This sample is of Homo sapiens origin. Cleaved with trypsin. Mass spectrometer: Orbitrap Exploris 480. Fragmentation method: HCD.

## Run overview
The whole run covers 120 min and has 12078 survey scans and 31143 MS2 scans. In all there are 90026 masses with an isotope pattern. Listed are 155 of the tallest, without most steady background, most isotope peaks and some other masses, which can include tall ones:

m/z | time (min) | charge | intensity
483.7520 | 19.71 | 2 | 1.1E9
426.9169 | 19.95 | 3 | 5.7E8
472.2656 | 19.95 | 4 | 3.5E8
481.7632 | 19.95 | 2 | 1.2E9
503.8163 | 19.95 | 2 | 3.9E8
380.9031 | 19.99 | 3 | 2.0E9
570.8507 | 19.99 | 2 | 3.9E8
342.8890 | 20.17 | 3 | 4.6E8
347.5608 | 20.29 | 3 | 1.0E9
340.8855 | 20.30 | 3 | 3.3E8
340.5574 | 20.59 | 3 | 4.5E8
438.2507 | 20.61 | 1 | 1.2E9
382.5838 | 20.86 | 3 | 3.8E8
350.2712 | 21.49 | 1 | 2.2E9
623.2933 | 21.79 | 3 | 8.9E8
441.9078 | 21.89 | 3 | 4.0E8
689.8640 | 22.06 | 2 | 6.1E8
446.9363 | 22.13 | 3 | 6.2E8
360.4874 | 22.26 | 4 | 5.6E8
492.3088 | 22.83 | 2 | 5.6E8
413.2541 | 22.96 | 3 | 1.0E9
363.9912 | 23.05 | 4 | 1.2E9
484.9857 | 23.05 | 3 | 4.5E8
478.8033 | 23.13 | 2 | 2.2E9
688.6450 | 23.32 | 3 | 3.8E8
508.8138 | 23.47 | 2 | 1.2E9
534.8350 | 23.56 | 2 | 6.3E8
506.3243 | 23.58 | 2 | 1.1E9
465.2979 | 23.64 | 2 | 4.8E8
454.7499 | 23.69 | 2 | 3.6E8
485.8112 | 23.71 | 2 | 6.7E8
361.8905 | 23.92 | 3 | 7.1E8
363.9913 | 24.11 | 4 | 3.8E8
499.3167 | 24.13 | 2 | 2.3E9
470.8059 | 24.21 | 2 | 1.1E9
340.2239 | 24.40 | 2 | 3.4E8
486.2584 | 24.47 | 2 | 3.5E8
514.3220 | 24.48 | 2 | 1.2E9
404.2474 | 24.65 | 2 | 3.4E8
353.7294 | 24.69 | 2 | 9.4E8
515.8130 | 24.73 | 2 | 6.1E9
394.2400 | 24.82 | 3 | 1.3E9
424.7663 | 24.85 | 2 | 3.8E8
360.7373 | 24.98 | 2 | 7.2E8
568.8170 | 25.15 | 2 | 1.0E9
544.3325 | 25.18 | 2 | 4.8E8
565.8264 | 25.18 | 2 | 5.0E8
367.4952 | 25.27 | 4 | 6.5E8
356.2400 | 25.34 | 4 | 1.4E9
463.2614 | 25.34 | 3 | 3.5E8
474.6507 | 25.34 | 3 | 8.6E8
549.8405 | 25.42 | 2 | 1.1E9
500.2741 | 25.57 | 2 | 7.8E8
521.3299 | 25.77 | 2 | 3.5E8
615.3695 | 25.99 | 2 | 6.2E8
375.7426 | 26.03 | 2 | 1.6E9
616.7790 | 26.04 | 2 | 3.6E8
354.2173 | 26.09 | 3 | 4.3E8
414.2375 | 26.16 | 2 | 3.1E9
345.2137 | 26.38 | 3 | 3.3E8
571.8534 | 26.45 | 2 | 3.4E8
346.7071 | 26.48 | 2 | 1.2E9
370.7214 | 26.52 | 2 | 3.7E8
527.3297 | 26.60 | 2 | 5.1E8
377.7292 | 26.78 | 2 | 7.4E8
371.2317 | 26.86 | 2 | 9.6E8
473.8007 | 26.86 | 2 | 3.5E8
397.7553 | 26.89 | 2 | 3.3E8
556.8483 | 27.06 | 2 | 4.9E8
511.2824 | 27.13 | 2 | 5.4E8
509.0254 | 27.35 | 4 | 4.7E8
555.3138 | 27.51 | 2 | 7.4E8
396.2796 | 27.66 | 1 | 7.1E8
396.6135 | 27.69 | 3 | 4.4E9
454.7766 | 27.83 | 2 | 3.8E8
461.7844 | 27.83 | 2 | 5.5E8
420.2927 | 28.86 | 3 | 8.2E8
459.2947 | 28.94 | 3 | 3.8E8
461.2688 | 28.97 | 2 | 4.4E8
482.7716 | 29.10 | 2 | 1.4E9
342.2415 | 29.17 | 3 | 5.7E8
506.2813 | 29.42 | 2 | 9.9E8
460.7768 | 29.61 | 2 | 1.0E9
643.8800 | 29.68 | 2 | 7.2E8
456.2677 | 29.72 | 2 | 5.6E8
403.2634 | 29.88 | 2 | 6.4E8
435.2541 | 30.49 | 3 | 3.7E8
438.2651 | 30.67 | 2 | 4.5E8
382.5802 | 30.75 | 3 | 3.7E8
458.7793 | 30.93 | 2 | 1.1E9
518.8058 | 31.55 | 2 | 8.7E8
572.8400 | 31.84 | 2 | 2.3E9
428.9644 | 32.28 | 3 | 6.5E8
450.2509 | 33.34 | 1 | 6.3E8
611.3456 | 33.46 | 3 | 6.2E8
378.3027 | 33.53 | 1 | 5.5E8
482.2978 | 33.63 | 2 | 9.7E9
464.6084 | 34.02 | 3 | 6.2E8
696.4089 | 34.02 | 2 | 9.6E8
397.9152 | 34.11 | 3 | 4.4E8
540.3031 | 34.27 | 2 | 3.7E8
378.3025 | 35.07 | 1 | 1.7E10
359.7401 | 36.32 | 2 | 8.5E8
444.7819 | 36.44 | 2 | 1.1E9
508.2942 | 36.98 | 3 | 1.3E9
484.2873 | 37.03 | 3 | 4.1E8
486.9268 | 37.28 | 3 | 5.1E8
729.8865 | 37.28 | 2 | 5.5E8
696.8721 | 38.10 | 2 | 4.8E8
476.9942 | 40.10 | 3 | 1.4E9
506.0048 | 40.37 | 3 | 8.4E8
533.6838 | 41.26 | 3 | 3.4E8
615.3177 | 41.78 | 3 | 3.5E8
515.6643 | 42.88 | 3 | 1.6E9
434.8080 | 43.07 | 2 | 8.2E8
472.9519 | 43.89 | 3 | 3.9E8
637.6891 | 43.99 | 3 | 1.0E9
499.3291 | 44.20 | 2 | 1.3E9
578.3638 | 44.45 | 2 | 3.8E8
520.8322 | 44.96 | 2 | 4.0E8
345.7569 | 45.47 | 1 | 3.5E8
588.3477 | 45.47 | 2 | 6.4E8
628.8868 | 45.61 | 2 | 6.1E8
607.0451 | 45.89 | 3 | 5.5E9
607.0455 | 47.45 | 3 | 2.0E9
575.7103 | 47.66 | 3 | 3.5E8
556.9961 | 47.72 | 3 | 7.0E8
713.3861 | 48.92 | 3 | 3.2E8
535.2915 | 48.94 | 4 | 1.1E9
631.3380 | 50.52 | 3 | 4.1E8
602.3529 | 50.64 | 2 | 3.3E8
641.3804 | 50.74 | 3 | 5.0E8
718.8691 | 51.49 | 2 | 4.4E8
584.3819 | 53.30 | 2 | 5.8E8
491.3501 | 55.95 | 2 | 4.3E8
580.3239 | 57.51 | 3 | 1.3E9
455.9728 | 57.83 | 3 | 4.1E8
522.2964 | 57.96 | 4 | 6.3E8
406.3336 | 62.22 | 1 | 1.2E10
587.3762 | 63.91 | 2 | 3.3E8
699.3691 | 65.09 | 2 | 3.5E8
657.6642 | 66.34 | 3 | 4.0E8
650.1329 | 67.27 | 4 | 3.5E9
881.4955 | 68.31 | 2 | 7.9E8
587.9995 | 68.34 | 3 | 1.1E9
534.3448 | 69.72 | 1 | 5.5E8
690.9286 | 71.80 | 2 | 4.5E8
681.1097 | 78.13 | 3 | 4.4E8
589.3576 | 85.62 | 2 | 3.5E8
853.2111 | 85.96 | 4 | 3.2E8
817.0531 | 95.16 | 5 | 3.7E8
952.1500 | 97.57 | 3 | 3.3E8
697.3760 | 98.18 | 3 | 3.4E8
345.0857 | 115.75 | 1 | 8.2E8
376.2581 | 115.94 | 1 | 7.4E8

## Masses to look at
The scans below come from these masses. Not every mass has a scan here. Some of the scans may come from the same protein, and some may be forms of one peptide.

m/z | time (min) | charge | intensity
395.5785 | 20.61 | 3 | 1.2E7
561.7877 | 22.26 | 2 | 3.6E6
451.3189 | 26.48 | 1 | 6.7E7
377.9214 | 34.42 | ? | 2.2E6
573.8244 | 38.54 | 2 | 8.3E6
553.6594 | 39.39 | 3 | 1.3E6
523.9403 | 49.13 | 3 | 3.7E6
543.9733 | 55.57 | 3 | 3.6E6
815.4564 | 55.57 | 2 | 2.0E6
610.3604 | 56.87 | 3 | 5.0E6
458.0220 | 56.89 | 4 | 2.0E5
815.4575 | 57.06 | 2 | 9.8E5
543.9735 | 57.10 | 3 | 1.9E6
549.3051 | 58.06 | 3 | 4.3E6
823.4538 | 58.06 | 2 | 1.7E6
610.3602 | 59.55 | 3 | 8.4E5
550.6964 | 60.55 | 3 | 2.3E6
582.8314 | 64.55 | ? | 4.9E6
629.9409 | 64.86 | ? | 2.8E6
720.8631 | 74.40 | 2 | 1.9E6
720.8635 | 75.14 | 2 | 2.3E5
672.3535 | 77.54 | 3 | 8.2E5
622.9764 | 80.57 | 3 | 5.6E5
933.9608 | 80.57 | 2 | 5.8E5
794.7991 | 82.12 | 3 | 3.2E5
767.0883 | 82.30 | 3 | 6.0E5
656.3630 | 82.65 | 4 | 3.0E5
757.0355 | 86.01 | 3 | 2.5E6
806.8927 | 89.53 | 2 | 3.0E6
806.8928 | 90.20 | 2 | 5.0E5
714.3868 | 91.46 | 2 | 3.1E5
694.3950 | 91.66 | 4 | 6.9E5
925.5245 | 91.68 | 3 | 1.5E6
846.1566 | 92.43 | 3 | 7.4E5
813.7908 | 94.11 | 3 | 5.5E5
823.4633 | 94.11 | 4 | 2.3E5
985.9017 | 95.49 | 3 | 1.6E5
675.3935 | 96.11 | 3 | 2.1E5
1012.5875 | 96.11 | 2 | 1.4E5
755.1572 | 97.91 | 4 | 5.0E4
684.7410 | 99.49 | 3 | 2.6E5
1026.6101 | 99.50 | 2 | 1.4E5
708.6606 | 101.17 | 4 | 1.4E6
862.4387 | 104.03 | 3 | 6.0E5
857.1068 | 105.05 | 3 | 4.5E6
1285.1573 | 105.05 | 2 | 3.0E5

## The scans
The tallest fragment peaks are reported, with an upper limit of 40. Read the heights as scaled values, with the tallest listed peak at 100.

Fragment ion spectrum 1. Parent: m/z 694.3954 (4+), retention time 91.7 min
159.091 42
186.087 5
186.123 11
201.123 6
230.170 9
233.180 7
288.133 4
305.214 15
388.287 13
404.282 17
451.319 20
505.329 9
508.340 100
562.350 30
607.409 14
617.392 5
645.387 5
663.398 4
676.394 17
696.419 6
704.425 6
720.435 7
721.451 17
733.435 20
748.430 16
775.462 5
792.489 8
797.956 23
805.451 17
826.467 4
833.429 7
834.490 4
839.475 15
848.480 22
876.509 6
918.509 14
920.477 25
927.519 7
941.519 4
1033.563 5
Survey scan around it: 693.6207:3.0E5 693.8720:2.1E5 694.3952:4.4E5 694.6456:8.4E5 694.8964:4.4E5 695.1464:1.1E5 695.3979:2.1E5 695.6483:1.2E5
First choice: (+304.21)-VTGWGN(+0.98)LK(+304.21)ETWTANVGK(+304.21)
Match confidence: very high, 99%
Source protein: Prothrombin (F2, P00734)
Ions assigned: 451.32 is y1, 508.34 is y2, 607.41 is y3, 721.45 is y4, 792.49 is y5, 404.28 is b1, 505.33 is b2, 562.35 is b3, 748.43 is b4, 805.45 is b5, 920.48 is b6, 1033.56 is b7, 733.44 is b8^2, 797.96 is b9^2, 848.48 is b10^2, 941.52 is b11^2, 704.43 is y4-NH3, 775.46 is y5-NH3, 876.51 is y6-NH3, 839.48 is b10-H2O^2, 720.44 is a4, 186.09 is internal AN, 288.13 is internal TW, 645.39 is internal K(+304.21)ET-H2O, 663.40 is internal K(+304.21)ET, 159.09 is imm. W, 305.21 is tag ion

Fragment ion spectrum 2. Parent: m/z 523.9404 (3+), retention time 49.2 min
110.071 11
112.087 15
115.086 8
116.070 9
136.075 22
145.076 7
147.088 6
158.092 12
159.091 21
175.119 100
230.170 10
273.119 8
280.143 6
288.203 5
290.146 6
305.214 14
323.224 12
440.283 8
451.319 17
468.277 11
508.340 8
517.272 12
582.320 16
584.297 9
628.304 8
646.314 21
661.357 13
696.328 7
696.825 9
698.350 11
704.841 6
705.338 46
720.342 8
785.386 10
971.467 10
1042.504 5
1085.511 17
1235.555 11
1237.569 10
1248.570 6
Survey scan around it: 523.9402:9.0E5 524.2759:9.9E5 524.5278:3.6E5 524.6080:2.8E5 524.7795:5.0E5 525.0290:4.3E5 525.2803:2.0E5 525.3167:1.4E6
First choice: (+304.21)-YNWRENLDR
Match confidence: very high, 99%
Source protein: Prothrombin (F2, P00734)
Ions assigned: 175.12 is y1, 290.15 is y2, 517.27 is y4, 646.31 is y5, 468.28 is b1, 582.32 is b2, 584.30 is b6^2, 698.35 is b8^2, 158.09 is y1-NH3, 273.12 is y2-NH3, 628.30 is y5-H2O, 785.39 is y6-NH3, 971.47 is y7-NH3, 1085.51 is y8-NH3, 440.28 is a1, 112.09 is imm. R-NH3, 136.08 is imm. Y, 159.09 is imm. W, 305.21 is tag ion

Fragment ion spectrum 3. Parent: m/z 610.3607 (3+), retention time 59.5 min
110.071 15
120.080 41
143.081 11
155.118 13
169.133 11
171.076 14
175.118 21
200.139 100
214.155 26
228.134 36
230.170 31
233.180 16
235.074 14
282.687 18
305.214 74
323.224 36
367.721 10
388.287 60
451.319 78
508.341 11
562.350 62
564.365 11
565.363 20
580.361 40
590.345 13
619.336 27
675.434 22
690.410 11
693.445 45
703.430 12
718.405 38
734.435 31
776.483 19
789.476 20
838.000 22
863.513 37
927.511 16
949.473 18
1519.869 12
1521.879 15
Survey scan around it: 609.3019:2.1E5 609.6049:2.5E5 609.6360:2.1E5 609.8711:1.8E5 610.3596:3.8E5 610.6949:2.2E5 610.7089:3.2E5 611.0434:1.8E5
First choice: NIEK(+304.21)ISM(+15.99)LEK(+304.21)
Match confidence: very high, 99%
Source protein: Prothrombin (F2, P00734)
Ions assigned: 451.32 is y1, 580.36 is y2, 693.45 is y3, 927.51 is y5, 228.13 is b2, 789.48 is b4, 562.35 is y2-H2O, 675.43 is y3-H2O, 776.48 is y4-CH4SO, 863.51 is y5-CH4SO, 200.14 is a2, 305.21 is tag ion

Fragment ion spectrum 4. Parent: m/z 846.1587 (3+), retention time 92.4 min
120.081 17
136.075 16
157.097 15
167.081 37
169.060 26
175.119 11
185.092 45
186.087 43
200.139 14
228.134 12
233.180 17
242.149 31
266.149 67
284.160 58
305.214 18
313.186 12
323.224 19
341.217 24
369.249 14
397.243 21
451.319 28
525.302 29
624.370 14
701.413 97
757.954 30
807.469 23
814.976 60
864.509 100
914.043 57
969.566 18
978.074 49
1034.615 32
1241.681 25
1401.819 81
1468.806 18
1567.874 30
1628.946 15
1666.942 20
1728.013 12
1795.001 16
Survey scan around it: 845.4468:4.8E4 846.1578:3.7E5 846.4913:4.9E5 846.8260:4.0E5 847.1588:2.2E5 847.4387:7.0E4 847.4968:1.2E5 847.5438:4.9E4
First choice: GQPSVLQVVNLPIVERPVC(+57.02)K(+304.21)
Match confidence: very high, 99%
Source protein: Prothrombin (F2, P00734)
Ions assigned: 451.32 is y1, 807.47 is y4, 1401.82 is y9, 701.41 is y9^2, 757.95 is y10^2, 1628.95 is y11, 814.98 is y11^2, 1728.01 is y12, 864.51 is y12^2, 978.07 is y14^2, 1034.62 is y15^2, 186.09 is b2, 969.57 is y14-NH3^2, 169.06 is b2-NH3, 157.10 is internal PS-CO, 167.08 is internal PS-H2O, 185.09 is internal PS, 200.14 is internal QV-CO, 228.13 is internal QV, 242.15 is internal LQ, 266.15 is internal PSV-H2O, 284.16 is internal PSV, 313.19 is internal VVN, 341.22 is internal VLQ, 397.24 is internal PSVL, 525.30 is internal PSVLQ, 624.37 is internal PSVLQV, 305.21 is tag ion

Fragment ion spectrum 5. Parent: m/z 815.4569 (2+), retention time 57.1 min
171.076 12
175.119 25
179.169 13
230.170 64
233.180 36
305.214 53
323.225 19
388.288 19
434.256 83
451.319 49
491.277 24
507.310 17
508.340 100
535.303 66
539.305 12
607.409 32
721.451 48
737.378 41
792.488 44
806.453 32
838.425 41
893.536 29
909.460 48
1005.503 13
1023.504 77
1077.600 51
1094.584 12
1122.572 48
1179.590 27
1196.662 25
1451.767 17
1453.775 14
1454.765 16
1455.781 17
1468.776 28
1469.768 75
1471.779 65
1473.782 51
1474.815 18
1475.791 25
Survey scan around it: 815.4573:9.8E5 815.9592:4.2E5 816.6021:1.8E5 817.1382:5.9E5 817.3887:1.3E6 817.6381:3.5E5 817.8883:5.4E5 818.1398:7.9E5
Relative to scan 1, this peptide measures about 1144.65 Da lighter. The peaks in common include that scan's y1, y2, y3, y4 and y5.
First choice: (+304.21)-ETW(+15.99)TANVGK(+304.21)
Match confidence: high, 90%
Source protein: Prothrombin (F2, P00734)
Ions assigned: 451.32 is y1, 508.34 is y2, 607.41 is y3, 721.45 is y4, 792.49 is y5, 893.54 is y6, 1196.66 is y8, 434.26 is b1, 535.30 is b2, 737.38 is b3, 838.43 is b4, 909.46 is b5, 1023.50 is b6, 1122.57 is b7, 1179.59 is b8, 1077.60 is y7-H2O, 539.31 is y7-H2O^2, 1005.50 is b6-H2O, 507.31 is a2, 1094.58 is a7, 806.45 is precursor-H2O^2, 305.21 is tag ion

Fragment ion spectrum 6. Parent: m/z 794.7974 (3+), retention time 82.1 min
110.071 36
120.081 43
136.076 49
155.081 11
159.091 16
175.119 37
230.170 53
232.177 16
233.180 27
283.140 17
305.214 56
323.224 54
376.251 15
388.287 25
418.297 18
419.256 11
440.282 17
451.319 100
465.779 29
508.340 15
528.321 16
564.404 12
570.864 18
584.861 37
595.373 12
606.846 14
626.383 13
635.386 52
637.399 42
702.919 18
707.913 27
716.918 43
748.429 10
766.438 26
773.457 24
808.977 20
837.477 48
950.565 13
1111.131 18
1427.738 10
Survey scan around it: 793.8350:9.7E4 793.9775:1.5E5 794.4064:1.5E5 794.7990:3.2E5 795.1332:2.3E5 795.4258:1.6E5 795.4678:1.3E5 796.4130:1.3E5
First choice: (+304.21)-K(+304.21)SSSGLTYIAEWK(+304.21)
Match confidence: very high, 99%
Source protein: Mannosyl-oligosaccharide 1,2-alpha-mannosidase IA (MAN1A1, P33908)
Ions assigned: 451.32 is y1, 637.40 is y2, 766.44 is y3, 837.48 is y4, 950.57 is y5, 528.32 is b5^2, 584.86 is b6^2, 635.39 is b7^2, 716.92 is b8^2, 773.46 is b9^2, 808.98 is b10^2, 748.43 is y3-H2O, 626.38 is b7-H2O^2, 707.91 is b8-H2O^2, 136.08 is imm. Y, 159.09 is imm. W, 305.21 is tag ion

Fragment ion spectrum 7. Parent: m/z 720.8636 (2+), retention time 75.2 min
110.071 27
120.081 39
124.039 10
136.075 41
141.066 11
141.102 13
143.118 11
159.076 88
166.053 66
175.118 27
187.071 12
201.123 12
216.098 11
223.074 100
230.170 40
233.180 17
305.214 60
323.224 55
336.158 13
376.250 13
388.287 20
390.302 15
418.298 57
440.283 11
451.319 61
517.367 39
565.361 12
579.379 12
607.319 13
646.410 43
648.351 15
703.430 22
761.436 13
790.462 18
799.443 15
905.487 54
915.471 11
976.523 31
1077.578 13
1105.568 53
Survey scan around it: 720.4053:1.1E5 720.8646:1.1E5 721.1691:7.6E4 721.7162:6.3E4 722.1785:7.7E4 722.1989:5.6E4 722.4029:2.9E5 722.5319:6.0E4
First choice: (+304.21)-IVEGSDAEIGM(+15.99)
Match confidence: very high, 99%
Source protein: Prothrombin (F2, P00734)
Ions assigned: 166.05 is y1, 223.07 is y2, 336.16 is y3, 418.30 is b1, 517.37 is b2, 646.41 is b3, 703.43 is b4, 790.46 is b5, 905.49 is b6, 976.52 is b7, 1105.57 is b8, 159.08 is y2-CH4SO, 390.30 is a1, 1077.58 is a8, 187.07 is internal EG, 305.21 is tag ion

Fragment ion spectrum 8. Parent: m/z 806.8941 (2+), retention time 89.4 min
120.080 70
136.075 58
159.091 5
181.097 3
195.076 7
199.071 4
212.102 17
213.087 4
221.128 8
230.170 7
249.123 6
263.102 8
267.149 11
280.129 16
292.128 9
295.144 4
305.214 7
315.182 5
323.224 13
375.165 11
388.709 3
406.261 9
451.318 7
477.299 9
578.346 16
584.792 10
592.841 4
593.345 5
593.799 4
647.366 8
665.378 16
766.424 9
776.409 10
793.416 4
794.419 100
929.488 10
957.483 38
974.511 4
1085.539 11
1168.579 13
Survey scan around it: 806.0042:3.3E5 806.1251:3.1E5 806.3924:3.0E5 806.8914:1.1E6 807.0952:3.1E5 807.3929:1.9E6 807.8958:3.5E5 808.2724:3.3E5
First choice: (+304.21)-TATSEYQTFFN
Match confidence: very high, 99%
Source protein: Prothrombin (F2, P00734)
Ions assigned: 280.13 is y2, 406.26 is b1, 477.30 is b2, 578.35 is b3, 665.38 is b4, 794.42 is b5, 957.48 is b6, 1085.54 is b7, 263.10 is y2-NH3, 647.37 is b4-H2O, 776.41 is b5-H2O, 1168.58 is b8-H2O, 766.42 is a5, 929.49 is a6, 221.13 is internal TF-CO, 249.12 is internal TF, 267.15 is internal FF-CO, 292.13 is internal YQ, 295.14 is internal FF, 120.08 is imm. F, 136.08 is imm. Y, 305.21 is tag ion

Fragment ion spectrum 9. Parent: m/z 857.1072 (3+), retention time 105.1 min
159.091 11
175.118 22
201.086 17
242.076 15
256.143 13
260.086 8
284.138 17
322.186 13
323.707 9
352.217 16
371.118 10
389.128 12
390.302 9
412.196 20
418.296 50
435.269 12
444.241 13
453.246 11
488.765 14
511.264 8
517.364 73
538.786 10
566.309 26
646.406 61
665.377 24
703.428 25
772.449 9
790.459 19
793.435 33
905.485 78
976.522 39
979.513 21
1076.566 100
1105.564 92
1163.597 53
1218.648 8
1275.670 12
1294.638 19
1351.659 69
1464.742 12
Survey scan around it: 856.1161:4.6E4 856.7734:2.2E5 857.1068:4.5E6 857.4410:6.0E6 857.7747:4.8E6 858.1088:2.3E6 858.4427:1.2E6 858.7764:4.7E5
Against scan 7, this peptide measures about 1128.59 Da heavier. Recurring here: scan 7's b1, b2, b3, b4, b5, b6, b7 and b8. Moved by the same mass: that scan's y1 to 1294.64 (y10 here), y2 to 1351.66 (y11 here), y3 to 1464.74 (y12 here).
First choice: (+304.21)-IVEGSDAEIGMSPWQVMLFR
Match confidence: very high, 99%
Source protein: Prothrombin (F2, P00734)
Ions assigned: 175.12 is y1, 322.19 is y2, 435.27 is y3, 566.31 is y4, 665.38 is y5, 793.44 is y6, 979.51 is y7, 1076.57 is y8, 538.79 is y8^2, 1163.60 is y9, 1294.64 is y10, 1351.66 is y11, 1464.74 is y12, 418.30 is b1, 517.36 is b2, 646.41 is b3, 703.43 is b4, 790.46 is b5, 905.49 is b6, 976.52 is b7, 1105.56 is b8, 1218.65 is b9, 1275.67 is b10, 772.45 is b5-H2O, 390.30 is a1, 201.09 is internal AE, 242.08 is internal GSD-H2O, 256.14 is internal PW-CO, 260.09 is internal GSD, 284.14 is internal PW, 389.13 is internal EGSD, 412.20 is internal PWQ, 511.26 is internal PWQV, 159.09 is imm. W

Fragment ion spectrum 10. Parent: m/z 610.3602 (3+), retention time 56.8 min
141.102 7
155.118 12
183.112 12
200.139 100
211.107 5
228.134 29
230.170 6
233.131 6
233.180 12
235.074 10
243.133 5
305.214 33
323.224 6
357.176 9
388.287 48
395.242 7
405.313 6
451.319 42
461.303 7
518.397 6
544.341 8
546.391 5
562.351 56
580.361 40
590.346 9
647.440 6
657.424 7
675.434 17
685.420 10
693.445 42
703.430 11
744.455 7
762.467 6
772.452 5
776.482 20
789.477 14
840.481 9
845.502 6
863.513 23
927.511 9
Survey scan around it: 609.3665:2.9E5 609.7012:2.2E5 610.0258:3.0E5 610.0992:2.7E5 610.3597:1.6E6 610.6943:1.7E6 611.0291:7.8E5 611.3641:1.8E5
The same precursor as scan 3, but 3 min earlier. Shared peaks include that scan's b2, b4, y1, y2, y3 and y5.
First choice: NIEK(+304.21)ISM(+15.99)LEK(+304.21)
Match confidence: very high, 99%
Source protein: Prothrombin (F2, P00734)
Ions assigned: 451.32 is y1, 580.36 is y2, 693.45 is y3, 840.48 is y4, 927.51 is y5, 228.13 is b2, 357.18 is b3, 789.48 is b4, 395.24 is b4^2, 562.35 is y2-H2O, 675.43 is y3-H2O, 776.48 is y4-CH4SO, 863.51 is y5-CH4SO, 211.11 is b2-NH3, 772.45 is b4-NH3, 200.14 is a2, 235.07 is internal SM(+15.99), 243.13 is internal IE, 518.40 is internal K(+304.21)I-CO, 546.39 is internal K(+304.21)I, 762.47 is internal EK(+304.21)IS, 305.21 is tag ion

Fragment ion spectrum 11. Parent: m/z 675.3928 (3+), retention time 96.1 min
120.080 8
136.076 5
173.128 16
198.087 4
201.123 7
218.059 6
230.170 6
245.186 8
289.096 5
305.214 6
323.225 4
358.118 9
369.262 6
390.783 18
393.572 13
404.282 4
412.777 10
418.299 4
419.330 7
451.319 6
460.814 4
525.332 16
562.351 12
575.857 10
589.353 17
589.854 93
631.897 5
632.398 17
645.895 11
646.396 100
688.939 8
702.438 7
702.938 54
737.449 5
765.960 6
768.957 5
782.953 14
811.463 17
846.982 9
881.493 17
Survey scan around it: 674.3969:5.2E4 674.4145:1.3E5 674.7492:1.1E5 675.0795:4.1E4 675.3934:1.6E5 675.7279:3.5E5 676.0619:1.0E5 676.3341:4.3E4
First choice: (+304.21)-K(+304.21)SPQELLC(+57.02)GASLI
Match confidence: very high, 99%
Source protein: Prothrombin (F2, P00734)
Ions assigned: 245.19 is y2, 369.26 is b1^2, 412.78 is b2^2, 525.33 is b4^2, 589.85 is b5^2, 646.40 is b6^2, 702.94 is b7^2, 782.95 is b8^2, 811.46 is b9^2, 846.98 is b10^2, 881.49 is b11-H2O^2, 173.13 is internal SL-CO, 201.12 is internal SL, 218.06 is internal C(+57.02)G, 289.10 is internal C(+57.02)GA, 305.21 is tag ion

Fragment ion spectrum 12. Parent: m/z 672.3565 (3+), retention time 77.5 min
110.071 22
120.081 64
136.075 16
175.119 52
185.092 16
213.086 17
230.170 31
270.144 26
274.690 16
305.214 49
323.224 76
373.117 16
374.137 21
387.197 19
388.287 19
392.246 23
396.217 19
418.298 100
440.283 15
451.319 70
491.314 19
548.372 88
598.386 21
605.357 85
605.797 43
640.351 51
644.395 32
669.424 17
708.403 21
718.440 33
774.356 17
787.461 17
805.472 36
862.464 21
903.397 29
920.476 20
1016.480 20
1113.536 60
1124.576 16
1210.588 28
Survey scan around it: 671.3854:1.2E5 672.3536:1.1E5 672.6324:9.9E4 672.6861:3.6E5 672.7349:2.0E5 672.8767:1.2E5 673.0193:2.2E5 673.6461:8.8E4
First choice: (+304.21)-SVNLSPPLEQC(+57.02)VPDR
Match confidence: very high, 99%
Source protein: Prothrombin (F2, P00734)
Ions assigned: 175.12 is y1, 387.20 is y3, 774.36 is y6, 903.40 is y7, 1016.48 is y8, 1113.54 is y9, 1210.59 is y10, 605.80 is y10^2, 392.25 is b1, 491.31 is b2, 605.36 is b3, 718.44 is b4, 805.47 is b5, 787.46 is b5-H2O, 305.21 is tag ion

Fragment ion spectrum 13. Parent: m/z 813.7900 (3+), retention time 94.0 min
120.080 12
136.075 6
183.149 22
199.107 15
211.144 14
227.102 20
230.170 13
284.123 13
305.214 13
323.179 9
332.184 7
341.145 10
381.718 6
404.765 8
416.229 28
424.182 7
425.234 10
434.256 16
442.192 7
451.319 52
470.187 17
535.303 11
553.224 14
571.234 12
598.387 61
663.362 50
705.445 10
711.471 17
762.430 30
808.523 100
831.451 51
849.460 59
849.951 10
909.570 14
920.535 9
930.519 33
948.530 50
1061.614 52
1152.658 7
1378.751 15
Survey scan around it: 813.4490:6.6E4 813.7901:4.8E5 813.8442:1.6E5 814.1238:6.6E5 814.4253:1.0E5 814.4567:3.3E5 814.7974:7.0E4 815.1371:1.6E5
First choice: (+304.21)-Q(+0.98)TQVSVLPEGGETPLFK(+304.21)
Match confidence: very high, 99%
Source protein: Gelsolin (GSN, P06396)
Ions assigned: 451.32 is y1, 598.39 is y2, 711.47 is y3, 808.52 is y4, 404.77 is y4^2, 909.57 is y5, 1152.66 is y8, 1378.75 is y10, 434.26 is b1, 535.30 is b2, 663.36 is b3, 762.43 is b4, 849.46 is b5, 948.53 is b6, 1061.61 is b7, 831.45 is b5-H2O, 930.52 is b6-H2O, 920.54 is a6, 183.15 is internal LP-CO, 199.11 is internal TP, 211.14 is internal LP, 227.10 is internal PE, 284.12 is internal PEG, 341.15 is internal PEGG, 470.19 is internal PEGGE, 571.23 is internal PEGGET, 120.08 is imm. F, 305.21 is tag ion

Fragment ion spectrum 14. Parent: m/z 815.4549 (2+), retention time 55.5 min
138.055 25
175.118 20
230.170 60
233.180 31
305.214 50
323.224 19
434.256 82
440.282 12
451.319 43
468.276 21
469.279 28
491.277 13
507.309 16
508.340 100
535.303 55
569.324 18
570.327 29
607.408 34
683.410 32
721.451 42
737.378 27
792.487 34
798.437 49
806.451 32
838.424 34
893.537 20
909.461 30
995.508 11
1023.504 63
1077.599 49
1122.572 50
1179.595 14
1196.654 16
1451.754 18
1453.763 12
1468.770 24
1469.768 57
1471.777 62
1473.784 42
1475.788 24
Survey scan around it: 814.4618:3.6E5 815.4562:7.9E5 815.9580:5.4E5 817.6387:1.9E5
Same precursor as scan 5, but 2 min earlier. The peaks in common include scan 5's b8, y1, y2, y3, y4, y5, y6 and y8.
First choice: (+304.21)-ETW(+15.99)TANVGK(+304.21)
Match confidence: high, 90%
Source protein: Prothrombin (F2, P00734)
Ions assigned: 451.32 is y1, 508.34 is y2, 607.41 is y3, 721.45 is y4, 792.49 is y5, 893.54 is y6, 1196.65 is y8, 434.26 is b1, 535.30 is b2, 737.38 is b3, 838.42 is b4, 909.46 is b5, 1023.50 is b6, 1122.57 is b7, 1179.60 is b8, 1077.60 is y7-H2O, 507.31 is a2, 995.51 is a6, 806.45 is precursor-H2O^2, 305.21 is tag ion

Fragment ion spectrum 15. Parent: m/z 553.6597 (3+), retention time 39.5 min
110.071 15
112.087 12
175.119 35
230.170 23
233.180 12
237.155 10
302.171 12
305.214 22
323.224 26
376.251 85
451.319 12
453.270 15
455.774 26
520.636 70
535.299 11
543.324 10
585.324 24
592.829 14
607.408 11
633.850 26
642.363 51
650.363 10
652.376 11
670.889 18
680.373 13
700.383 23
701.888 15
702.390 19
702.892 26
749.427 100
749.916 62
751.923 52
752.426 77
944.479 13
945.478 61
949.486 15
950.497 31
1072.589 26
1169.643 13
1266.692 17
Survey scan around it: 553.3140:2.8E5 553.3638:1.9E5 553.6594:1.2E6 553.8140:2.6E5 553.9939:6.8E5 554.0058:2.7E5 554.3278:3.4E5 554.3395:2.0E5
First choice: (+304.21)-APPPSRPPPRPSV
Match confidence: high, 90%
Source protein: Anthrax toxin receptor 1 (ANTXR1, Q9H6X2)
Ions assigned: 302.17 is y3, 652.38 is y6, 749.43 is y7, 453.27 is y8^2, 642.36 is y12^2, 376.25 is b1, 455.77 is b6^2, 1072.59 is y10-NH3, 1169.64 is y11-NH3, 585.32 is y11-NH3^2, 1266.69 is y12-NH3, 633.85 is y12-NH3^2, 670.89 is b10-NH3^2, 535.30 is internal PPPSR, 112.09 is imm. R-NH3, 305.21 is tag ion

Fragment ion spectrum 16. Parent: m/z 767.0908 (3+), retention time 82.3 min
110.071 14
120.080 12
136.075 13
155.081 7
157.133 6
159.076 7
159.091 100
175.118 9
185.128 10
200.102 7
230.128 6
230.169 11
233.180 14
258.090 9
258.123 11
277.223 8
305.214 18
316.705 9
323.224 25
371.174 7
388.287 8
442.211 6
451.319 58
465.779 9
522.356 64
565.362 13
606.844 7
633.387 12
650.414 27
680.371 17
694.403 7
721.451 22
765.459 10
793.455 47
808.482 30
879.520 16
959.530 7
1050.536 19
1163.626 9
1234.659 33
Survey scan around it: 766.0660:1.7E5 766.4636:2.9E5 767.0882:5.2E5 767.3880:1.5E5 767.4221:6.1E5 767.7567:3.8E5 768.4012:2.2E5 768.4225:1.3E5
First choice: LAVTTHGLPC(+57.02)LAWASAQAK(+304.21)
Match confidence: very high, 99%
Source protein: Prothrombin (F2, P00734)
Ions assigned: 451.32 is y1, 522.36 is y2, 650.41 is y3, 721.45 is y4, 808.48 is y5, 879.52 is y6, 185.13 is b2, 680.37 is b7, 793.46 is b8, 1050.54 is b10, 1163.63 is b11, 1234.66 is b12, 633.39 is y3-NH3, 157.13 is a2, 765.46 is a8, 159.08 is internal AS, 200.10 is internal AQ, 230.13 is internal AW-CO, 258.09 is internal PC(+57.02), 258.12 is internal AW, 371.17 is internal LPC(+57.02), 442.21 is internal PC(+57.02)LA, 110.07 is imm. H, 159.09 is imm. W, 305.21 is tag ion

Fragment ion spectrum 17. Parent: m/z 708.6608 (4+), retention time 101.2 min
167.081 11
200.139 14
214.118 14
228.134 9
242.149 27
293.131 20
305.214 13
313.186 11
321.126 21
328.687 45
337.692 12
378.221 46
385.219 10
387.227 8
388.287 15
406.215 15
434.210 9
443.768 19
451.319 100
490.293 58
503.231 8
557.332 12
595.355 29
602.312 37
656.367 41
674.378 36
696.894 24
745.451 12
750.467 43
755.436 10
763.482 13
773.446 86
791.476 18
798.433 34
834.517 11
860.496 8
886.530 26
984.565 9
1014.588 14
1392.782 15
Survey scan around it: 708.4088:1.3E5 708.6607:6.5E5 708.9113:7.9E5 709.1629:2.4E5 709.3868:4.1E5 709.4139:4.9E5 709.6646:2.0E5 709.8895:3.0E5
First choice: (+304.21)-GQPSVLQVVNLPIVERPVC(+47.98)K(+304.21)
Match confidence: low, 40%
Source protein: Prothrombin (F2, P00734), if the peptide is right
Ions assigned: 451.32 is y1, 602.31 is y2, 798.43 is y4, 1392.78 is y9, 696.89 is y9^2, 490.29 is b2, 674.38 is b4, 773.45 is b5, 886.53 is b6, 1014.59 is b7, 656.37 is b4-H2O, 755.44 is b5-H2O, 745.45 is a5, 200.14 is internal QV-CO, 214.12 is internal VN, 228.13 is internal QV, 242.15 is internal LQ, 313.19 is internal VVN, 385.22 is internal VER, 595.36 is internal PIVER, 305.21 is tag ion

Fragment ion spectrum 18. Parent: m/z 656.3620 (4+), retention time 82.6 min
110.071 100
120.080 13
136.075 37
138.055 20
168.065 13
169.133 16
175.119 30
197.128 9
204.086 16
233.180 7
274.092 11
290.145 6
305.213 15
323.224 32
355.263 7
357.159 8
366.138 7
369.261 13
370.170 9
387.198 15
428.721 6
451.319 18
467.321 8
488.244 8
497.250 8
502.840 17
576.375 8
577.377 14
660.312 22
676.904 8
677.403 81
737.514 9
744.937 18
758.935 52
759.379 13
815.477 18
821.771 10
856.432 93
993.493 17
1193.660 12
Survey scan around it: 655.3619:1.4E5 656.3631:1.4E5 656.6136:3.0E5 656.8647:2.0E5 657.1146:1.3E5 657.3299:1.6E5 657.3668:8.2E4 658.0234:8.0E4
First choice: (+304.21)-K(+304.21)PVAFSDYIHPVC(+57.02)LPDR
Match confidence: very high, 99%
Source protein: Prothrombin (F2, P00734)
Ions assigned: 175.12 is y1, 290.15 is y2, 387.20 is y3, 660.31 is y5, 759.38 is y6, 856.43 is y7, 428.72 is y7^2, 993.49 is y8, 497.25 is y8^2, 737.51 is b1, 369.26 is b1^2, 467.32 is b3^2, 502.84 is b4^2, 576.38 is b5^2, 677.40 is b7^2, 758.94 is b8^2, 815.48 is b9^2, 370.17 is y3-NH3, 488.24 is y8-H2O^2, 169.13 is internal PV-CO, 197.13 is internal PV, 357.16 is internal PVC(+57.02), 110.07 is imm. H, 120.08 is imm. F, 136.08 is imm. Y, 305.21 is tag ion

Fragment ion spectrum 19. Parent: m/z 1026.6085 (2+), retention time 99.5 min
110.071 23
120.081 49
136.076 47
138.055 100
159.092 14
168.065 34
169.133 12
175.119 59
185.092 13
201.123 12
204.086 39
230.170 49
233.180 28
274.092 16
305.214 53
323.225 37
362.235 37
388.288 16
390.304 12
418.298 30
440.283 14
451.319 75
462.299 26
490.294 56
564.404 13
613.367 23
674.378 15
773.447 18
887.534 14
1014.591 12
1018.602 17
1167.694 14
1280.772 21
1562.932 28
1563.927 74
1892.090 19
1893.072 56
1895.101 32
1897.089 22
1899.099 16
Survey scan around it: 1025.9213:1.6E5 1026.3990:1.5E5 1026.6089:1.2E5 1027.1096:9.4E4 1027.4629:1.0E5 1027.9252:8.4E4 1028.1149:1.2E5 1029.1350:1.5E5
First choice: (+304.21)-GQPSVLQVVNLPIVER
Match confidence: high, 90%
Source protein: Prothrombin (F2, P00734)
Ions assigned: 175.12 is y1, 613.37 is y5, 1562.93 is y14, 362.24 is b1, 490.29 is b2, 674.38 is b4, 773.45 is b5, 1014.59 is b7, 462.30 is a2, 440.28 is internal VLQV, 305.21 is tag ion

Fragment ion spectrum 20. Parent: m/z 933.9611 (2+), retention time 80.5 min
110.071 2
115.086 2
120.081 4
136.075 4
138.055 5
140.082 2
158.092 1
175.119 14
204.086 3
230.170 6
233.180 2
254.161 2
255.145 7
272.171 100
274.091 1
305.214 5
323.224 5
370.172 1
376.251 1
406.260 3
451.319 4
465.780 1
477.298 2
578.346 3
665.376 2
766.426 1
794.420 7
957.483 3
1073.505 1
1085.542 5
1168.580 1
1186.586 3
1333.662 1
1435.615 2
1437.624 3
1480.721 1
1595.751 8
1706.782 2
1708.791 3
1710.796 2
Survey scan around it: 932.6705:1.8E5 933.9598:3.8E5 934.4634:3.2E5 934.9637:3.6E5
Against scan 8, the neutral mass is about 254.13 Da heavier. Recurring here: scan 8's b1, b2, b3, b4, b5, b6 and b7.
First choice: (+304.21)-TATSEYQTFFN(+0.98)PR
Match confidence: very high, 99%
Source protein: Prothrombin (F2, P00734)
Ions assigned: 175.12 is y1, 272.17 is y2, 1073.51 is y8, 406.26 is b1, 477.30 is b2, 578.35 is b3, 665.38 is b4, 794.42 is b5, 957.48 is b6, 1085.54 is b7, 1186.59 is b8, 1333.66 is b9, 1480.72 is b10, 1595.75 is b11, 158.09 is y1-NH3, 254.16 is y2-H2O, 255.15 is y2-NH3, 370.17 is y3-NH3, 1168.58 is b8-H2O, 766.43 is a5, 120.08 is imm. F, 136.08 is imm. Y, 305.21 is tag ion

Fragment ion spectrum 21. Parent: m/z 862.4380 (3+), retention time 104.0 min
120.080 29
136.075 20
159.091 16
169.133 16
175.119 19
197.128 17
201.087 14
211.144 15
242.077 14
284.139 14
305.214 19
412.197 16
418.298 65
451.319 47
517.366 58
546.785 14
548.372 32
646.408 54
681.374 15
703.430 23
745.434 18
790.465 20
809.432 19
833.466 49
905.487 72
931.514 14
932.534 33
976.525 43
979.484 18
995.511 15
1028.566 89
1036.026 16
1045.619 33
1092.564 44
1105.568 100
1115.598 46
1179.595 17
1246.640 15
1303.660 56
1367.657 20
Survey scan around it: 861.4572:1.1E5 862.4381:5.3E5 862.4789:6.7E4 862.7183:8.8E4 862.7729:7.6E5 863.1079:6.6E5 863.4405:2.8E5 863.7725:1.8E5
Compared with scan 9, the neutral mass is about 15.99 Da heavier. The peaks in common include that scan's b2, b3, b4, b5, b6, b7, b8 and y1. Shifted by that mass, divided by the ion's charge: scan 9's y5 to 681.37, y6 to 809.43, y7 to 995.51, y8 to 1092.56, y8^2 to 546.79.
First choice: (+304.21)-IVEGSDAEIGMSPWQVM(+15.99)LFR
Match confidence: very high, 99%
Source protein: Prothrombin (F2, P00734)
Ions assigned: 175.12 is y1, 681.37 is y5, 809.43 is y6, 995.51 is y7, 1092.56 is y8, 546.79 is y8^2, 1179.60 is y9, 1367.66 is y11, 418.30 is b1, 517.37 is b2, 646.41 is b3, 703.43 is b4, 790.47 is b5, 905.49 is b6, 976.53 is b7, 1105.57 is b8, 745.43 is y6-CH4SO, 931.51 is y7-CH4SO, 1028.57 is y8-CH4SO, 1115.60 is y9-CH4SO, 1246.64 is y10-CH4SO, 1303.66 is y11-CH4SO, 201.09 is internal AE, 284.14 is internal PW, 412.20 is internal PWQ, 120.08 is imm. F, 159.09 is imm. W, 305.21 is tag ion

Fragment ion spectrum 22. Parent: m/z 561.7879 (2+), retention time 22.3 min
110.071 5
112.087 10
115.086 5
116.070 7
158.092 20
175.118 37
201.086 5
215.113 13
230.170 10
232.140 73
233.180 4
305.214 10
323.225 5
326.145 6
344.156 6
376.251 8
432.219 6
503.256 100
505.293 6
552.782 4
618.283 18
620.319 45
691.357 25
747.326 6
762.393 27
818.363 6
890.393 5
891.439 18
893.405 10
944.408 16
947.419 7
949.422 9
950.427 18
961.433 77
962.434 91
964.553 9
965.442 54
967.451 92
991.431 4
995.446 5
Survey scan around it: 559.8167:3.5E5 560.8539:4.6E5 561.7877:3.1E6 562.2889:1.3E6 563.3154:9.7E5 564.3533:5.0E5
First choice: (+304.21)-AEDAAEGR
Match confidence: very high, 99%
Source protein: Mannosyl-oligosaccharide 1,2-alpha-mannosidase IA (MAN1A1, P33908)
Ions assigned: 175.12 is y1, 232.14 is y2, 432.22 is y4, 503.26 is y5, 618.28 is y6, 747.33 is y7, 376.25 is b1, 505.29 is b2, 620.32 is b3, 691.36 is b4, 762.39 is b5, 891.44 is b6, 158.09 is y1-NH3, 215.11 is y2-NH3, 344.16 is y3-NH3, 552.78 is precursor-H2O^2, 201.09 is internal AE, 112.09 is imm. R-NH3, 305.21 is tag ion

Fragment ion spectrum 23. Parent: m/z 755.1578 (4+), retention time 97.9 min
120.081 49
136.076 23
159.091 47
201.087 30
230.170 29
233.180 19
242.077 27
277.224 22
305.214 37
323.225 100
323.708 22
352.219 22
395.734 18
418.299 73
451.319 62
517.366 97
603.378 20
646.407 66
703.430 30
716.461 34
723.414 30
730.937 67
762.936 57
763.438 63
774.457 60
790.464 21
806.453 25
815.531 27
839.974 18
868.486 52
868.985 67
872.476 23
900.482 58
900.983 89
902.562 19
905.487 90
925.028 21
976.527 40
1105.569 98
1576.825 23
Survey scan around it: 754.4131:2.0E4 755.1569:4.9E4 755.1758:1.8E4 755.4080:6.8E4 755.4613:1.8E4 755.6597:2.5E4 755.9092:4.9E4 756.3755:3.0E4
Against scan 21, this peptide measures about 432.31 Da heavier. Recurring here: that scan's b1, b2, b3, b4, b5, b6, b7 and b8. Shifted by that mass, divided by the ion's charge: scan 21's y8^2 to 762.94 (y9^2 here).
First choice: (+304.21)-IVEGSDAEIGMSPWQVM(+15.99)LFRK(+304.21)
Match confidence: very high, 99%
Source protein: Prothrombin (F2, P00734)
Ions assigned: 451.32 is y1, 762.94 is y9^2, 806.45 is y10^2, 900.48 is y12^2, 418.30 is b1, 517.37 is b2, 646.41 is b3, 703.43 is b4, 790.46 is b5, 905.49 is b6, 976.53 is b7, 1105.57 is b8, 730.94 is y9-CH4SO^2, 774.46 is y10-CH4SO^2, 868.49 is y12-CH4SO^2, 201.09 is internal AE, 120.08 is imm. F, 159.09 is imm. W, 305.21 is tag ion, 763.44 is y9^2 iso1, 868.99 is y12-CH4SO^2 iso1, 900.98 is y12^2 iso1

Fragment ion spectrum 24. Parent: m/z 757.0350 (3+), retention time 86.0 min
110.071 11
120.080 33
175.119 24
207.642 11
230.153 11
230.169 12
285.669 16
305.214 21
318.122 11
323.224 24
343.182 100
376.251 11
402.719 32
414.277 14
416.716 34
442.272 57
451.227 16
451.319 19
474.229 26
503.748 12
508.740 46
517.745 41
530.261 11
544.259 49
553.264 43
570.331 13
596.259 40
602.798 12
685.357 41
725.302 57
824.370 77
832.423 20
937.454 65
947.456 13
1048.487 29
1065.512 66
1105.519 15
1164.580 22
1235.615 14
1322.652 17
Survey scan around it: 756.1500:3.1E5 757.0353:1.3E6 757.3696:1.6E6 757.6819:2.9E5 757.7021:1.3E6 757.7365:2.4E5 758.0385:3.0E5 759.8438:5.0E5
First choice: (+304.21)-HQDFN(+0.98)SAVQLVENFC(+57.02)R
Match confidence: very high, 99%
Source protein: Prothrombin (F2, P00734)
Ions assigned: 175.12 is y1, 596.26 is y4, 725.30 is y5, 824.37 is y6, 937.45 is y7, 1065.51 is y8, 1164.58 is y9, 1235.62 is y10, 1322.65 is y11, 442.27 is b1, 570.33 is b2, 285.67 is b2^2, 685.36 is b3, 343.18 is b3^2, 832.42 is b4, 416.72 is b4^2, 947.46 is b5, 474.23 is b5^2, 517.75 is b6^2, 1105.52 is b7, 553.26 is b7^2, 602.80 is b8^2, 318.12 is y2-NH3, 1048.49 is y8-NH3, 508.74 is b6-H2O^2, 544.26 is b7-H2O^2, 414.28 is a1, 110.07 is imm. H, 120.08 is imm. F, 305.21 is tag ion

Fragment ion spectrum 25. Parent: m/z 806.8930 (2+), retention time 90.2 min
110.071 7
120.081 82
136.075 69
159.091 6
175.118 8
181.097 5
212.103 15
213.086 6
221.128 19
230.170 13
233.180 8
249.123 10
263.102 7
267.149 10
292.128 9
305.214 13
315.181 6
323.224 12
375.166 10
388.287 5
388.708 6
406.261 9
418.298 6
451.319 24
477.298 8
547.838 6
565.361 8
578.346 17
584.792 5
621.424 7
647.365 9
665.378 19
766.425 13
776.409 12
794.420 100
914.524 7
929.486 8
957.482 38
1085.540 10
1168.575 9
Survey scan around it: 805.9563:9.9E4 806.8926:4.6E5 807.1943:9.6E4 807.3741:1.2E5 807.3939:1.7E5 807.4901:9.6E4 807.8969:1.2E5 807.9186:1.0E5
The same precursor as scan 8. The peaks in common include scan 8's b1, b2, b3, b4, b5, b6 and b7.
First choice: (+304.21)-TATSEYQTFFN
Match confidence: very high, 99%
Source protein: Prothrombin (F2, P00734)
Ions assigned: 406.26 is b1, 477.30 is b2, 578.35 is b3, 665.38 is b4, 794.42 is b5, 957.48 is b6, 1085.54 is b7, 263.10 is y2-NH3, 647.37 is b4-H2O, 776.41 is b5-H2O, 1168.58 is b8-H2O, 766.43 is a5, 929.49 is a6, 221.13 is internal TF-CO, 249.12 is internal TF, 292.13 is internal YQ, 120.08 is imm. F, 136.08 is imm. Y, 305.21 is tag ion

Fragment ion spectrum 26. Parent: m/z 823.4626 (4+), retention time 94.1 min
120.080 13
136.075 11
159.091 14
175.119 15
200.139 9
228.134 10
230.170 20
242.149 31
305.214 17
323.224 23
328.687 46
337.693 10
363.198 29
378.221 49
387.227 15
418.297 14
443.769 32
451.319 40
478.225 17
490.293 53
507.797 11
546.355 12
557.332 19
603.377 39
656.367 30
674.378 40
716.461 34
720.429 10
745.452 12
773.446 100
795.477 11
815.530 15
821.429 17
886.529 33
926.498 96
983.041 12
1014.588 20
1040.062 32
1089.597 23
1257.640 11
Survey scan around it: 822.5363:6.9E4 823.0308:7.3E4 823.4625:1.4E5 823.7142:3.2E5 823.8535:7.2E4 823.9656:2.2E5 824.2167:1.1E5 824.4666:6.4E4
Compared with scan 19, this peptide measures about 1238.62 Da heavier. Recurring here: that scan's b2, b4, b5, b7 and y1.
First choice: (+304.21)-GQPSVLQVVNLPIVERPVC(+47.98)K(+304.21)DSTR
Match confidence: high, 85%
Source protein: Prothrombin (F2, P00734)
Ions assigned: 175.12 is y1, 363.20 is y3, 478.23 is y4, 1257.64 is y8, 821.43 is y11^2, 926.50 is y13^2, 983.04 is y14^2, 1040.06 is y15^2, 1089.60 is y16^2, 490.29 is b2, 674.38 is b4, 773.45 is b5, 886.53 is b6, 1014.59 is b7, 656.37 is b4-H2O, 745.45 is a5, 200.14 is internal QV-CO, 228.13 is internal QV, 242.15 is internal LQ, 305.21 is tag ion

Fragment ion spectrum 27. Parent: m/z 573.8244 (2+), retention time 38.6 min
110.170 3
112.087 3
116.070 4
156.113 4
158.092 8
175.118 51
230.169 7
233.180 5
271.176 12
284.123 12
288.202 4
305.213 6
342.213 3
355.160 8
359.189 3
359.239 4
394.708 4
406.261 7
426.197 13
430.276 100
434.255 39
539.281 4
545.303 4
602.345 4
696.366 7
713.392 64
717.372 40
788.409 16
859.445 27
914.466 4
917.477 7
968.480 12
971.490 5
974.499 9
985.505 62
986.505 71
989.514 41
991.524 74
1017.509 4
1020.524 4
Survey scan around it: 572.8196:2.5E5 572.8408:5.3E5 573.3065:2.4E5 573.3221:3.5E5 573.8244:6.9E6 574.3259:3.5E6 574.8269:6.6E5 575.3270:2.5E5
First choice: (+304.21)-EPADAAIR
Match confidence: very high, 99%
Source protein: Mannosyl-oligosaccharide 1,2-alpha-mannosidase IA (MAN1A1, P33908)
Ions assigned: 175.12 is y1, 288.20 is y2, 359.24 is y3, 430.28 is y4, 545.30 is y5, 713.39 is y7, 434.26 is b1, 602.35 is b3, 717.37 is b4, 788.41 is b5, 859.45 is b6, 158.09 is y1-NH3, 271.18 is y2-NH3, 342.21 is y3-NH3, 696.37 is y7-NH3, 406.26 is a1, 284.12 is internal PAD, 355.16 is internal PADA, 426.20 is internal PADAA, 539.28 is internal PADAAI, 112.09 is imm. R-NH3, 305.21 is tag ion

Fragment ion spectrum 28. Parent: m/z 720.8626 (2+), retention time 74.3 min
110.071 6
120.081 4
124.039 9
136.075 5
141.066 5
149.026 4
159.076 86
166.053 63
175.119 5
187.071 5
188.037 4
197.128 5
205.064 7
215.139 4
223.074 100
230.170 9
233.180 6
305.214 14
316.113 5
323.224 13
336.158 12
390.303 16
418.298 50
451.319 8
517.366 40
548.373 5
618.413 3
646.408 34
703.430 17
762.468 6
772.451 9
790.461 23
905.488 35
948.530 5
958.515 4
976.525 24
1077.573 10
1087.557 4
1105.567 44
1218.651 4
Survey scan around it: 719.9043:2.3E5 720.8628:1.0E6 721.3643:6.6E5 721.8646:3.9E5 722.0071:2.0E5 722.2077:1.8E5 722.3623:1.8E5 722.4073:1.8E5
The same precursor as scan 7. Shared peaks include scan 7's b4, b5, b6, b7, b8, y1, y2 and y3.
First choice: (+304.21)-IVEGSDAEIGM(+15.99)
Match confidence: very high, 99%
Source protein: Prothrombin (F2, P00734)
Ions assigned: 166.05 is y1, 223.07 is y2, 336.16 is y3, 418.30 is b1, 517.37 is b2, 646.41 is b3, 703.43 is b4, 790.46 is b5, 905.49 is b6, 976.53 is b7, 1105.57 is b8, 1218.65 is b9, 159.08 is y2-CH4SO, 205.06 is y2-H2O, 772.45 is b5-H2O, 958.52 is b7-H2O, 1087.56 is b8-H2O, 390.30 is a1, 618.41 is a3, 762.47 is a5, 948.53 is a7, 1077.57 is a8, 187.07 is internal EG, 316.11 is internal DAE, 305.21 is tag ion

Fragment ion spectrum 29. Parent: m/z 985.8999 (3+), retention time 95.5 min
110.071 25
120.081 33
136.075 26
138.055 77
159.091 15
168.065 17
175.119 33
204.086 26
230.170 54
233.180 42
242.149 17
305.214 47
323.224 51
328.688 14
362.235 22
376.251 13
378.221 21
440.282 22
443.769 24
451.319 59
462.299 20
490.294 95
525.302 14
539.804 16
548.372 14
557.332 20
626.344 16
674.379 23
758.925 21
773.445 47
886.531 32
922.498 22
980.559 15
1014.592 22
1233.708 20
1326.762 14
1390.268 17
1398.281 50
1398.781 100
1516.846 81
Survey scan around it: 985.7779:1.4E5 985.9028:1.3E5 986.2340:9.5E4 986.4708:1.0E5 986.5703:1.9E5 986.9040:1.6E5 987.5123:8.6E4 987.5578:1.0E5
Against scan 19, this peptide measures about 903.48 Da heavier. Shared peaks include that scan's b1, b2, b4, b5 and b7. Moved by the same mass: scan 19's y5 to 1516.85 (y10 here).
First choice: (+304.21)-GQPSVLQVVNLPIVERPVC(+57.02)K(+304.21)D
Match confidence: very high, 99%
Source protein: Prothrombin (F2, P00734)
Ions assigned: 922.50 is y5, 539.80 is y6^2, 1516.85 is y10, 758.93 is y10^2, 1233.71 is y19^2, 362.24 is b1, 490.29 is b2, 674.38 is b4, 773.45 is b5, 886.53 is b6, 1014.59 is b7, 1326.76 is b10, 462.30 is a2, 525.30 is internal PSVLQ, 305.21 is tag ion

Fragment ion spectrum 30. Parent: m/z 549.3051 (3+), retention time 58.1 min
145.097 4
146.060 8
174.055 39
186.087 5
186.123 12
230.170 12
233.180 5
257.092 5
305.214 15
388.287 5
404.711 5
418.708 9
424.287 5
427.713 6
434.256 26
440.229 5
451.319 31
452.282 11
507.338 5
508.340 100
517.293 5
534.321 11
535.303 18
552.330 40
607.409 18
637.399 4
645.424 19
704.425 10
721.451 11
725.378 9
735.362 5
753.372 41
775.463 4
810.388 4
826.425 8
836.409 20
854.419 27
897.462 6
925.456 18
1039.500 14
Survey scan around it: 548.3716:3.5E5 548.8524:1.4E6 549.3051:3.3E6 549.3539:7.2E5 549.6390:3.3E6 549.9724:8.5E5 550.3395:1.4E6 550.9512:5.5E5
Relative to scan 5, this peptide measures about 15.99 Da heavier. The peaks in common include scan 5's b1, b2, y1, y2, y3 and y4. Moved by the same mass: that scan's b3 to 753.37, b4 to 854.42, b5 to 925.46, b6 to 1039.50.
First choice: (+304.21)-ETW(+31.99)TANVGK(+304.21)
Match confidence: high, 90%
Source protein: Prothrombin (F2, P00734)
Ions assigned: 451.32 is y1, 508.34 is y2, 607.41 is y3, 721.45 is y4, 434.26 is b1, 535.30 is b2, 753.37 is b3, 854.42 is b4, 925.46 is b5, 1039.50 is b6, 704.43 is y4-NH3, 775.46 is y5-NH3, 517.29 is b2-H2O, 735.36 is b3-H2O, 836.41 is b4-H2O, 725.38 is a3, 826.43 is a4, 897.46 is a5, 186.09 is internal AN, 305.21 is tag ion

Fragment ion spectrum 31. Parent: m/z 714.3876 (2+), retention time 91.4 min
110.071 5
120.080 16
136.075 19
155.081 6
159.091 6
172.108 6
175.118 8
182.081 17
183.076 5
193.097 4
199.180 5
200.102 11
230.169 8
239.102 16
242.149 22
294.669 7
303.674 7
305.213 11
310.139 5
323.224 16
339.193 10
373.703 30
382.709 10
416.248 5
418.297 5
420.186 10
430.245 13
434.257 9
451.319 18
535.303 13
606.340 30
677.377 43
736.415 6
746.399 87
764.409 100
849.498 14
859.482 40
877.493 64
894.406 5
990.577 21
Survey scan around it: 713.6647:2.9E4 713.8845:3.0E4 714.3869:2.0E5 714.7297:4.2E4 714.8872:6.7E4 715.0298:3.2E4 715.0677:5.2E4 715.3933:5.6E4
First choice: (+304.21)-ETAASLLQAGY
Match confidence: very high, 99%
Source protein: Prothrombin (F2, P00734)
Ions assigned: 182.08 is y1, 239.10 is y2, 310.14 is y3, 434.26 is b1, 535.30 is b2, 606.34 is b3, 677.38 is b4, 764.41 is b5, 877.49 is b6, 990.58 is b7, 420.19 is y4-H2O, 746.40 is b5-H2O, 859.48 is b6-H2O, 736.42 is a5, 849.50 is a6, 172.11 is internal QA-CO, 200.10 is internal QA, 242.15 is internal LQ, 136.08 is imm. Y, 305.21 is tag ion

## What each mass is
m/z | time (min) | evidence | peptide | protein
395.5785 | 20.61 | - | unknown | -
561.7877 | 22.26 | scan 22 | (+304.21)-AEDAAEGR | MAN1A1
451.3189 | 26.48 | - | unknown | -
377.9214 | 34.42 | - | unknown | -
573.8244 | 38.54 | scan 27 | (+304.21)-EPADAAIR | MAN1A1
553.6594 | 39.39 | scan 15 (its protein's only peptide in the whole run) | (+304.21)-APPPSRPPPRPSV | ANTXR1 (rests on one peptide)
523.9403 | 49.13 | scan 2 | (+304.21)-YNWRENLDR | F2
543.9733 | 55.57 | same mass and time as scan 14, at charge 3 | (+304.21)-ETW(+15.99)TANVGK(+304.21) | F2
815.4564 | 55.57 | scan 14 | (+304.21)-ETW(+15.99)TANVGK(+304.21) | F2
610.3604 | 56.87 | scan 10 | NIEK(+304.21)ISM(+15.99)LEK(+304.21) | F2
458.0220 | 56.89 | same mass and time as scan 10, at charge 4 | NIEK(+304.21)ISM(+15.99)LEK(+304.21) | F2
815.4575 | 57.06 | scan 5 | (+304.21)-ETW(+15.99)TANVGK(+304.21) | F2
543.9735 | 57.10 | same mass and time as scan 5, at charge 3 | (+304.21)-ETW(+15.99)TANVGK(+304.21) | F2
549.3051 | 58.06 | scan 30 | (+304.21)-ETW(+31.99)TANVGK(+304.21) | F2
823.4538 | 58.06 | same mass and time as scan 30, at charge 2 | (+304.21)-ETW(+31.99)TANVGK(+304.21) | F2
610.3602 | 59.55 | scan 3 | NIEK(+304.21)ISM(+15.99)LEK(+304.21) | F2
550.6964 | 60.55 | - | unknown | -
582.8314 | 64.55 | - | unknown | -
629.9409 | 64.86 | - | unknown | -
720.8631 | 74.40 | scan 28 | (+304.21)-IVEGSDAEIGM(+15.99) | F2
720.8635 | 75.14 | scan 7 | (+304.21)-IVEGSDAEIGM(+15.99) | F2
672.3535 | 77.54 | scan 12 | (+304.21)-SVNLSPPLEQC(+57.02)VPDR | F2
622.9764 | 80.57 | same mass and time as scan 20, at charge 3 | (+304.21)-TATSEYQTFFN(+0.98)PR | F2
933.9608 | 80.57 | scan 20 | (+304.21)-TATSEYQTFFN(+0.98)PR | F2
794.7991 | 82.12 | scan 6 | (+304.21)-K(+304.21)SSSGLTYIAEWK(+304.21) | MAN1A1
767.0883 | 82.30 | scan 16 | LAVTTHGLPC(+57.02)LAWASAQAK(+304.21) | F2
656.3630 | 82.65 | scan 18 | (+304.21)-K(+304.21)PVAFSDYIHPVC(+57.02)LPDR | F2
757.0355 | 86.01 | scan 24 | (+304.21)-HQDFN(+0.98)SAVQLVENFC(+57.02)R | F2
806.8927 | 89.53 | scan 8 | (+304.21)-TATSEYQTFFN | F2
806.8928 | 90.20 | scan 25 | (+304.21)-TATSEYQTFFN | F2
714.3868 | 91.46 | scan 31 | (+304.21)-ETAASLLQAGY | F2
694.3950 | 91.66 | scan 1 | (+304.21)-VTGWGN(+0.98)LK(+304.21)ETWTANVGK(+304.21) | F2
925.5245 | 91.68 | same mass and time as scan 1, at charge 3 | (+304.21)-VTGWGN(+0.98)LK(+304.21)ETWTANVGK(+304.21) | F2
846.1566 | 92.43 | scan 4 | GQPSVLQVVNLPIVERPVC(+57.02)K(+304.21) | F2
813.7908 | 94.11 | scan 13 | (+304.21)-Q(+0.98)TQVSVLPEGGETPLFK(+304.21) | GSN
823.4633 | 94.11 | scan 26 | (+304.21)-GQPSVLQVVNLPIVERPVC(+47.98)K(+304.21)DSTR | F2
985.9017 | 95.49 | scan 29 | (+304.21)-GQPSVLQVVNLPIVERPVC(+57.02)K(+304.21)D | F2
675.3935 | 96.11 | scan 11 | (+304.21)-K(+304.21)SPQELLC(+57.02)GASLI | F2
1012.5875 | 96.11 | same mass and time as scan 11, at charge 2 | (+304.21)-K(+304.21)SPQELLC(+57.02)GASLI | F2
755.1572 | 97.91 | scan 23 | (+304.21)-IVEGSDAEIGMSPWQVM(+15.99)LFRK(+304.21) | F2
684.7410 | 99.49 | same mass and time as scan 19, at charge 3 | (+304.21)-GQPSVLQVVNLPIVER | F2
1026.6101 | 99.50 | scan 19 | (+304.21)-GQPSVLQVVNLPIVER | F2
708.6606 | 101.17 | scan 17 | (+304.21)-GQPSVLQVVNLPIVERPVC(+47.98)K(+304.21) (only a guess) | F2, if the peptide is right
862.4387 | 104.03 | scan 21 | (+304.21)-IVEGSDAEIGMSPWQVM(+15.99)LFR | F2
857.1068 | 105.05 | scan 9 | (+304.21)-IVEGSDAEIGMSPWQVMLFR | F2
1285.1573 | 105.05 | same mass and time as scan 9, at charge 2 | (+304.21)-IVEGSDAEIGMSPWQVMLFR | F2

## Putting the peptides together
- Scans 1, 2, 3, 4, 5, 7, 8, 9, 10, 11, 12, 14, 16, 18, 19, 20, 21, 23, 24, 25, 26, 28, 29, 30 and 31: 19 peptides of Prothrombin (F2, P00734). These scans cover residues 203-217, 225-243, 248-263, 315-327, 364-396, 437-446, 453-461, 470-497 and 501-541 of its 622 residues. Scan 17 may belong here too.
- Scans 6, 22 and 27: 3 peptides of Mannosyl-oligosaccharide 1,2-alpha-mannosidase IA (MAN1A1, P33908). These scans cover residues 94-101, 186-193 and 451-463 of its 653 residues.